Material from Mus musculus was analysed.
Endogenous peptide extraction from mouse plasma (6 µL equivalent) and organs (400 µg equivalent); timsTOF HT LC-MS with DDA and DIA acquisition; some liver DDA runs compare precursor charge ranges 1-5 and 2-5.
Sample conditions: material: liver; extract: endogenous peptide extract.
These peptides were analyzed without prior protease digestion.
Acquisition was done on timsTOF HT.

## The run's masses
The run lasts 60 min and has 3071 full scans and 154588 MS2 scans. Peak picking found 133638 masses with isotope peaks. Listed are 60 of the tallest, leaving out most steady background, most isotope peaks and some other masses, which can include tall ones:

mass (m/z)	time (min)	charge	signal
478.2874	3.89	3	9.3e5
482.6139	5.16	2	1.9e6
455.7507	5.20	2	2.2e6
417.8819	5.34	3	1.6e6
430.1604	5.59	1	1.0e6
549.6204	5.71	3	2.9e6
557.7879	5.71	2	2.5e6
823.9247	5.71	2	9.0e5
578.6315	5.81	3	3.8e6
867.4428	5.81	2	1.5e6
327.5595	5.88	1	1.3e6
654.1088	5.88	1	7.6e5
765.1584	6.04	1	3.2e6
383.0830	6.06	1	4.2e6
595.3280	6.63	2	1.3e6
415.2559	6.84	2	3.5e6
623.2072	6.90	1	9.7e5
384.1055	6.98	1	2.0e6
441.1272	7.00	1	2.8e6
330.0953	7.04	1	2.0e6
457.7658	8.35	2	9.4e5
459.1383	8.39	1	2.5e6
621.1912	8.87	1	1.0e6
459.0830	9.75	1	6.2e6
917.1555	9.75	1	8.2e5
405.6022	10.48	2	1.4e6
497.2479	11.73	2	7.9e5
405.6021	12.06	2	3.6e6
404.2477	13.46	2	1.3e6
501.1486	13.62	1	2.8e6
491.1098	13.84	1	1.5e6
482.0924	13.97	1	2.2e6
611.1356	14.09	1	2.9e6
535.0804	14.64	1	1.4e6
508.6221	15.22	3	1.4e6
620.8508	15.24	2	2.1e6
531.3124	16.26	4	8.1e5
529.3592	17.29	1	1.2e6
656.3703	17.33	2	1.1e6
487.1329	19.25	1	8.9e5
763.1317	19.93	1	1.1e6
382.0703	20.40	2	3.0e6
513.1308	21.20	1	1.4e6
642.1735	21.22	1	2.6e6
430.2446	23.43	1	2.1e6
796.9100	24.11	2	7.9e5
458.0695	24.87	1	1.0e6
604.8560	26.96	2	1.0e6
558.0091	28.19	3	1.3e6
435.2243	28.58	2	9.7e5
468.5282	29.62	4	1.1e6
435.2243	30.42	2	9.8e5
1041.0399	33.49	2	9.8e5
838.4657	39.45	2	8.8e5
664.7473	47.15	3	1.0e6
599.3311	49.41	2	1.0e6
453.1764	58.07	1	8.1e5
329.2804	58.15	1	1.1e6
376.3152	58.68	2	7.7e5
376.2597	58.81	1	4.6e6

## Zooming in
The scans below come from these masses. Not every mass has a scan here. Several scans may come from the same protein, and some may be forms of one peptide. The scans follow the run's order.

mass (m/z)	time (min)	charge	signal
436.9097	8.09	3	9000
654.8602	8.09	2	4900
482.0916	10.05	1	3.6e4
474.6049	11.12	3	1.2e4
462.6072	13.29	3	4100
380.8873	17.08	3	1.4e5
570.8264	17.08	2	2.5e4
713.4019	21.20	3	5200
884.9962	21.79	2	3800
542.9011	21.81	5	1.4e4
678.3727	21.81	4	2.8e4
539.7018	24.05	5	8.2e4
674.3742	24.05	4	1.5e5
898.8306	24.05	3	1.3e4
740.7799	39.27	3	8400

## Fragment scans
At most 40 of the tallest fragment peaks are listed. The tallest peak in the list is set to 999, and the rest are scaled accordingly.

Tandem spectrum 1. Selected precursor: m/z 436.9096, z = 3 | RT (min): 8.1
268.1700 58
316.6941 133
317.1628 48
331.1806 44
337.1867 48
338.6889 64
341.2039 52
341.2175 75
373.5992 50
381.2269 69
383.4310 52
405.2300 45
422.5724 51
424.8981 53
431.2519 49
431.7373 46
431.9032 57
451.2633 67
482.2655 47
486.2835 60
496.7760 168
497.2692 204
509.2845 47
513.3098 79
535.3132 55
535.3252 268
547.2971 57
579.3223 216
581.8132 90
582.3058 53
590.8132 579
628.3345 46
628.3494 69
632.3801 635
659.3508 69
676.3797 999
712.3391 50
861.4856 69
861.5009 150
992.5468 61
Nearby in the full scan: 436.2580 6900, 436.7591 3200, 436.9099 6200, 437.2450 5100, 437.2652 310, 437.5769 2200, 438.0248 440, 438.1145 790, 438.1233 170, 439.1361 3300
Possible identities:
  KSTMGKPQRLY | very strong, 99%
Source protein: Large ribosomal subunit protein uL1 (Rpl10a, P53026)
Interpreted peaks: int(MGK) 317.1628; y5++ 338.6889; y7++ 431.2519; y3 451.2633; y8++ 496.7760; y9++ 547.2971; y4 579.3223; y10-H2O++ 581.8132; y10-NH3++ 582.3058; y10++ 590.8132; y5-NH3 659.3508; y5 676.3797; y7 861.5009; y8 992.5468

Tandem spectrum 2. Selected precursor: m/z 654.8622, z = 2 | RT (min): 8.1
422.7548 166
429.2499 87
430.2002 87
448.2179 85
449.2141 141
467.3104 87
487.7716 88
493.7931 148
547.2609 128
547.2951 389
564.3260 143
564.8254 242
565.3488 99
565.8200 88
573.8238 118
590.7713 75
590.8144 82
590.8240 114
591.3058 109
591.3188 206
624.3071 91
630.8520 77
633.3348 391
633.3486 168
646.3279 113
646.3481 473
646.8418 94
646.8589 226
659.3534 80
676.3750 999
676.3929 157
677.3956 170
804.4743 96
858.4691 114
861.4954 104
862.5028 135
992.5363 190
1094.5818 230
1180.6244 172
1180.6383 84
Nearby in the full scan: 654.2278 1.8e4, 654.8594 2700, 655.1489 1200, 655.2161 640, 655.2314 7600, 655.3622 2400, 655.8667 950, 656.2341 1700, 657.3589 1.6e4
The same neutral mass as scan 1, in a different charge state and at about the same time. The peaks in common include that scan's y5, y7, y8, y9++ and y10++.
Possible identities:
  KSTMGKPQRLY | very strong, 99%
Source protein: Large ribosomal subunit protein uL1 (Rpl10a, P53026)
Interpreted peaks: b4 448.2179; y9++ 547.2951; b10++ 564.3260; y10++ 590.8144; b6 633.3348; prec-NH3++ 646.3481; y5-NH3 659.3534; y5 676.3750; y6 804.4743; y7 861.4954; y8 992.5363; y10 1180.6244

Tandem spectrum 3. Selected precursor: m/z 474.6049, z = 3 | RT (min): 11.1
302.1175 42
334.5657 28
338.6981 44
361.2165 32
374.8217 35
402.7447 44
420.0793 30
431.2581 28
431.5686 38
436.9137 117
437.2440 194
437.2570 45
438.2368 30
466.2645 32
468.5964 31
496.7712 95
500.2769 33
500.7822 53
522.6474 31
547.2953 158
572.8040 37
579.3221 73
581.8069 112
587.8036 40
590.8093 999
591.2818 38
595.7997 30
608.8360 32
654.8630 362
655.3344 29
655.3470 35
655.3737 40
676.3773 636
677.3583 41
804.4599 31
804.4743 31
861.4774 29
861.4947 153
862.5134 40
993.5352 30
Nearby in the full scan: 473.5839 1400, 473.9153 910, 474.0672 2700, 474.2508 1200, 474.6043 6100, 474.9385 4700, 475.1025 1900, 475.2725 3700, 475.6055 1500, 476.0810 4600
Against scan 2, this peptide measures about 113.08 Da heavier. Shared peaks include that scan's y5, y6, y7, y9++ and y10++.
Possible identities:
  IKSTMGKPQRLY | very strong, 99%
Source protein: Large ribosomal subunit protein uL1 (Rpl10a, P53026)
Interpreted peaks: y5++ 338.6981; y6++ 402.7447; y7++ 431.2581; prec-H2O+++ 468.5964; y8++ 496.7712; y9++ 547.2953; y4 579.3221; y10-H2O++ 581.8069; y10++ 590.8093; y11++ 654.8630; y5 676.3773; y6 804.4743; y7 861.4947

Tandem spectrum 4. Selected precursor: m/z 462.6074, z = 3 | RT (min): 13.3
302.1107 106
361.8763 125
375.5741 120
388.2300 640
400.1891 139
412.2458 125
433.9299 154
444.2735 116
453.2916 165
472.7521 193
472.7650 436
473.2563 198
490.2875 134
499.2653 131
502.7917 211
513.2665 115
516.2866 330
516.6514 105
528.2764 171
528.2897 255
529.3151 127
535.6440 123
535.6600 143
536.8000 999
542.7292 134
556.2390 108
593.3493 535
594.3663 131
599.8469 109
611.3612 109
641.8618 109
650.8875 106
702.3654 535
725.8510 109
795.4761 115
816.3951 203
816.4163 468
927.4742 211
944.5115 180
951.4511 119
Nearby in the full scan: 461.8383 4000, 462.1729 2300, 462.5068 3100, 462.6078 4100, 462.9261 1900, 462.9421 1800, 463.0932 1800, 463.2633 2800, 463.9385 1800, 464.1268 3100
Possible identities:
  SLLKKNWQNVR | very strong, 99%
Source protein: Large ribosomal subunit protein uL1 (Rpl10a, P53026)
Interpreted peaks: y3 388.2300; y6-NH3++ 400.1891; y7++ 472.7521; y7++ 13C 473.2563; y4-NH3 499.2653; y4 516.2866; y8-NH3++ 528.2897; y8++ 536.8000; y9++ 593.3493; y5 702.3654; y6 816.4163; y7-NH3 927.4742; y7 944.5115

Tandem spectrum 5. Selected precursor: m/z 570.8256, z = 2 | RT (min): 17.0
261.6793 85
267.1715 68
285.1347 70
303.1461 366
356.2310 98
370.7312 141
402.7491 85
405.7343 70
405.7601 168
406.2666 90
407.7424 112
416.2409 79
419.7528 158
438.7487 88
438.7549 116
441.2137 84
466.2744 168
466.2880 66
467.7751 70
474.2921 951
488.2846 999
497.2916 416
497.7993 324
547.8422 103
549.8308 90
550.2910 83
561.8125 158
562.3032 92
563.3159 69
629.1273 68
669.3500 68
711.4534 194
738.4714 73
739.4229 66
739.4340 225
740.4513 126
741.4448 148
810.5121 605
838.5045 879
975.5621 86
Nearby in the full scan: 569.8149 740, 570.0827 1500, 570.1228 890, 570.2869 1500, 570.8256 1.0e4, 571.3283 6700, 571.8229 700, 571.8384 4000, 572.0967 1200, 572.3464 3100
Possible identities:
  HKRGLFVHF | strong, 90%
Source protein: Amine oxidase [flavin-containing] B (Maob, Q8BW75)
Interpreted peaks: y2-H2O 285.1347; y2 303.1461; b7++ 419.7528; b8++ 488.2846; prec-H2O++ 561.8125; b6 739.4340; a7 810.5121; b7 838.5045; b8 975.5621

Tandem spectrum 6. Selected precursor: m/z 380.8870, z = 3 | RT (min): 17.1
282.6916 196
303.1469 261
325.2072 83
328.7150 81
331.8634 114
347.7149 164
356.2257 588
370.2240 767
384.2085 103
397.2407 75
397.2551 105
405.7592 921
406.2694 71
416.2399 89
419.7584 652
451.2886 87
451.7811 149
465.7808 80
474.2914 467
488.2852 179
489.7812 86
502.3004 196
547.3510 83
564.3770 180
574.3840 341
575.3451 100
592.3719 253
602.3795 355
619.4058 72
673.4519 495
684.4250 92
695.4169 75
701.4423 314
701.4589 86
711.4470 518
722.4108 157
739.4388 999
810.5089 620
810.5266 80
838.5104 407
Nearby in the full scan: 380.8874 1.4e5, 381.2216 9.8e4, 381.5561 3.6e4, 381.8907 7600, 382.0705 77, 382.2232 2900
The same neutral mass as scan 5, at another charge and at about the same time. Shared peaks include that scan's b6, b7, b7++, b8++ and y2.
Possible identities:
  HKRGLFVHF | very strong, 99%
Source protein: Amine oxidase [flavin-containing] B (Maob, Q8BW75)
Interpreted peaks: y2 303.1469; b6++ 370.2240; y3-H2O 384.2085; b7++ 419.7584; b8++ 488.2852; y8++ 502.3004; a5 564.3770; b5-NH3 575.3451; b5 592.3719; a6 711.4470; b6-NH3 722.4108; b6 739.4388; a7 810.5089; b7 838.5104

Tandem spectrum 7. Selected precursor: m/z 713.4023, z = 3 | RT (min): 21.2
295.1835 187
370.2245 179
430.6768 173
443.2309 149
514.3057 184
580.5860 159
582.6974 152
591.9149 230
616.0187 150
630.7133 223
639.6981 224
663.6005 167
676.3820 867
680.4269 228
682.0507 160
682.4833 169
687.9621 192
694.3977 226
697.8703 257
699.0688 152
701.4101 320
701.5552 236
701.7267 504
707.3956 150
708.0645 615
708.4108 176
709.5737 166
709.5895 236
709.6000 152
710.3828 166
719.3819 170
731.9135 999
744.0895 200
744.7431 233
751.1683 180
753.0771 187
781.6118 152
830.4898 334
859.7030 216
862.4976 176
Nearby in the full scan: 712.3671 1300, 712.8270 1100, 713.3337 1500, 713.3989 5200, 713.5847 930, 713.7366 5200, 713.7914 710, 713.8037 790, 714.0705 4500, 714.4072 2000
Possible identities:
  NVRALYIKSTMGKPQRLY | weak, 60%
Source protein: Large ribosomal subunit protein uL1 (Rpl10a, P53026), if the peptide is right
Interpreted peaks: b3 370.2245; b9-H2O++ 514.3057; y5 676.3820; prec-H2O+++ 707.3956; b13++ 731.9135; b7 830.4898

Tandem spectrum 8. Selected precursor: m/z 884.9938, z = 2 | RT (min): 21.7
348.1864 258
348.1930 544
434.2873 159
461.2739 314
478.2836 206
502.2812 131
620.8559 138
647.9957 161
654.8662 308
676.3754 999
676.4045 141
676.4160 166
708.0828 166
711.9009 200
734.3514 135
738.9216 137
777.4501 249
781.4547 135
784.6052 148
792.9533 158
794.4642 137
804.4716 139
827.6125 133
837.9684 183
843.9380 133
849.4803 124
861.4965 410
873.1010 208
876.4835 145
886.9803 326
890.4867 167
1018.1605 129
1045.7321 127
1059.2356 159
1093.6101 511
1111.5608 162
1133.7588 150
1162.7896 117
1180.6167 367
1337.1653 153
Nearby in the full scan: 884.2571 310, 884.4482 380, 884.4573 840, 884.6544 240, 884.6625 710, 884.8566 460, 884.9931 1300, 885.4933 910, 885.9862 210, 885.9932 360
Compared with scan 3, this peptide measures about 347.18 Da heavier. Shared peaks include scan 3's y5, y6, y7 and y11++.
Possible identities:
  ALYIKSTMGKPQRLY | very strong, 99%
Source protein: Large ribosomal subunit protein uL1 (Rpl10a, P53026)
Interpreted peaks: b3 348.1930; b4 461.2739; y11++ 654.8662; y5 676.3754; b6 676.4045; b7 777.4501; b14++ 794.4642; y6 804.4716; y14++ 849.4803; y7 861.4965; prec-NH3++ 876.4835; b8-H2O 890.4867; b10 1093.6101; y10 1180.6167

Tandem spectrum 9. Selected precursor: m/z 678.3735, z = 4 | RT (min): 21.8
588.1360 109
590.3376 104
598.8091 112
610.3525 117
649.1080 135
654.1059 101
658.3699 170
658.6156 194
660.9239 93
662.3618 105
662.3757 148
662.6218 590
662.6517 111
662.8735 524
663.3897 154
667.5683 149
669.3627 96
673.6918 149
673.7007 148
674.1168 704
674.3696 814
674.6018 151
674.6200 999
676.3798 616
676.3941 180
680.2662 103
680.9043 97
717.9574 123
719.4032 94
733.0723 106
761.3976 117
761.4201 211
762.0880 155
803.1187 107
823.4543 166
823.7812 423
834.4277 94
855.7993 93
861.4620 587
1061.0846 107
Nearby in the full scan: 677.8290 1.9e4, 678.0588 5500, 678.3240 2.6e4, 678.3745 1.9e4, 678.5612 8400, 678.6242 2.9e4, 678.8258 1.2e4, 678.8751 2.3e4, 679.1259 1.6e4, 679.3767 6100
Possible identities:
  KNWQNVRALYIKSTM(+15.99)GKPQRLY | strong, 90%
Source protein: Large ribosomal subunit protein uL1 (Rpl10a, P53026)
Interpreted peaks: y10++ 598.8091; prec-CH4SO++++ 662.3757; prec-NH3++++ 674.1168; prec-NH3++++ 13C 674.3696; prec-NH3++++ 13C2 674.6200; y5 676.3798; y12++ 719.4032; y19+++ 761.4201; y20+++ 823.4543; y20+++ 13C 823.7812; y21+++ 861.4620

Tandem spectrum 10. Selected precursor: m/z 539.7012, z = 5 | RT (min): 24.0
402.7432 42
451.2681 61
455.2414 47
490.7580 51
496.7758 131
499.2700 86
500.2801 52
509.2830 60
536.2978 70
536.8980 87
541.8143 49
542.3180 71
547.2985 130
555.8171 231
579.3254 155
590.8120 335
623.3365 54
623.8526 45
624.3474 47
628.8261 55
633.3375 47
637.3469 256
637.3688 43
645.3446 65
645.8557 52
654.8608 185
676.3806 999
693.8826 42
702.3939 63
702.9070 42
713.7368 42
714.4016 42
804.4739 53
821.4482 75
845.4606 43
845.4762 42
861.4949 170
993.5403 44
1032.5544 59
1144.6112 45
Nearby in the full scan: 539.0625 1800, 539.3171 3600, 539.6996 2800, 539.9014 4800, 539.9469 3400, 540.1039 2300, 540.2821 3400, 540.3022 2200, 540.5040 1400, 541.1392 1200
Compared with scan 8, this peptide measures about 925.50 Da heavier. The peaks in common include scan 8's y5, y6, y7 and y11++.
Possible identities:
  KNWQNVRALYIKSTMGKPQRLY | very strong, 99%
Source protein: Large ribosomal subunit protein uL1 (Rpl10a, P53026)
Interpreted peaks: y6++ 402.7432; y3 451.2681; b7-NH3++ 455.2414; b8-NH3++ 490.7580; y8++ 496.7758; b8++ 499.2700; prec-NH3^5 536.2978; y9++ 547.2985; b9++ 555.8171; y4 579.3254; y10++ 590.8120; b10-NH3++ 628.8261; b10++ 637.3469; y11-H2O++ 645.8557; y11++ 654.8608; y5 676.3806; b11++ 693.8826; y12-H2O++ 702.3939; y6 804.4739; y7 861.4949

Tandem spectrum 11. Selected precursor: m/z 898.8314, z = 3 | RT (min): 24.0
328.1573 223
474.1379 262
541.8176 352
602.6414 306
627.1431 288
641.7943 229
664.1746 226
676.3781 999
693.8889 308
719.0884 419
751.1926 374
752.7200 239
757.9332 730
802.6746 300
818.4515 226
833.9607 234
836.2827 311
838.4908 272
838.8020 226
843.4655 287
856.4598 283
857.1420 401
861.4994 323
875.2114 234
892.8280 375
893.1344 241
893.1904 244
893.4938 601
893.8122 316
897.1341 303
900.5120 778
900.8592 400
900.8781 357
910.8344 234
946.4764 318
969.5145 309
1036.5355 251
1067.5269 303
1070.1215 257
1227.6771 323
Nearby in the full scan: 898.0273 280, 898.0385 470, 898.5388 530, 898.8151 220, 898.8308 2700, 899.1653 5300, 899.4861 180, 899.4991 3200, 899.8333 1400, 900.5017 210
The same neutral mass as scan 10, at another charge and at about the same time. The peaks in common include scan 10's b11++, y5 and y7.
Possible identities:
  KNWQNVRALYIKSTMGKPQRLY | weak, 60%
Source protein: Large ribosomal subunit protein uL1 (Rpl10a, P53026), if the peptide is right
Interpreted peaks: y5 676.3781; b11++ 693.8889; b12++ 757.9332; b14-NH3++ 843.4655; y7 861.4994; prec-H2O+++ 892.8280; prec-NH3+++ 893.1344

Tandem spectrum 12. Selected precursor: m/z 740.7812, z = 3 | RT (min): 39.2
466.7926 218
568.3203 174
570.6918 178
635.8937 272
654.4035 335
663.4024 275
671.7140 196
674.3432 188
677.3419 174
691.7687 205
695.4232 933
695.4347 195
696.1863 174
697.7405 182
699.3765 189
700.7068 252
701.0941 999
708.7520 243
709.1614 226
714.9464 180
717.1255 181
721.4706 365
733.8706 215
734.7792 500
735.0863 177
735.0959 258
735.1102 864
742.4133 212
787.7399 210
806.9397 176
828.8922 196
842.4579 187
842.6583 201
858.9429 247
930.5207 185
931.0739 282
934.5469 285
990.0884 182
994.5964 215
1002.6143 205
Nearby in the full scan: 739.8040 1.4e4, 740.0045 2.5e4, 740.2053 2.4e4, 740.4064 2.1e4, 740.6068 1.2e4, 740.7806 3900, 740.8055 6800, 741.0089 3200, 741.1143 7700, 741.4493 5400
Possible identities:
  QIPRILGPGLNKAGKFPSLLT | weak, 60%
Source protein: Large ribosomal subunit protein uL1 (Rpl10a, P53026), if the peptide is right
Interpreted peaks: b9++ 466.7926; b12-NH3++ 635.8937; b6 721.4706; prec-H2O+++ 734.7792; prec-NH3+++ 735.1102; y19++ 990.0884; b19++ 994.5964

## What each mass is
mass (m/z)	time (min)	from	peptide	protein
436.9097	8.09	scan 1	KSTMGKPQRLY	Rpl10a
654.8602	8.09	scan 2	KSTMGKPQRLY	Rpl10a
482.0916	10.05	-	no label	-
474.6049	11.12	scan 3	IKSTMGKPQRLY	Rpl10a
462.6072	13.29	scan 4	SLLKKNWQNVR	Rpl10a
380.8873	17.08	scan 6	HKRGLFVHF	Maob
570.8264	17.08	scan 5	HKRGLFVHF	Maob
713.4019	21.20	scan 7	NVRALYIKSTMGKPQRLY (uncertain)	Rpl10a, if the peptide is right
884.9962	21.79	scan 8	ALYIKSTMGKPQRLY	Rpl10a
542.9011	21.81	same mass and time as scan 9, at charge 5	KNWQNVRALYIKSTM(+15.99)GKPQRLY	Rpl10a
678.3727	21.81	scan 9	KNWQNVRALYIKSTM(+15.99)GKPQRLY	Rpl10a
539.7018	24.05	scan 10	KNWQNVRALYIKSTMGKPQRLY	Rpl10a
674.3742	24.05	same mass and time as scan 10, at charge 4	KNWQNVRALYIKSTMGKPQRLY	Rpl10a
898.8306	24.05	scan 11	KNWQNVRALYIKSTMGKPQRLY (uncertain)	Rpl10a, if the peptide is right
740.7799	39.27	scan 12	QIPRILGPGLNKAGKFPSLLT (uncertain)	Rpl10a, if the peptide is right

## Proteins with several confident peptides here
- Scans 1, 2, 3, 4, 8, 9 and 10: 5 peptides of Large ribosomal subunit protein uL1 (Rpl10a, P53026). These scans cover residues 192-217 of its 217 residues. Scans 7, 11 and 12 may belong here too.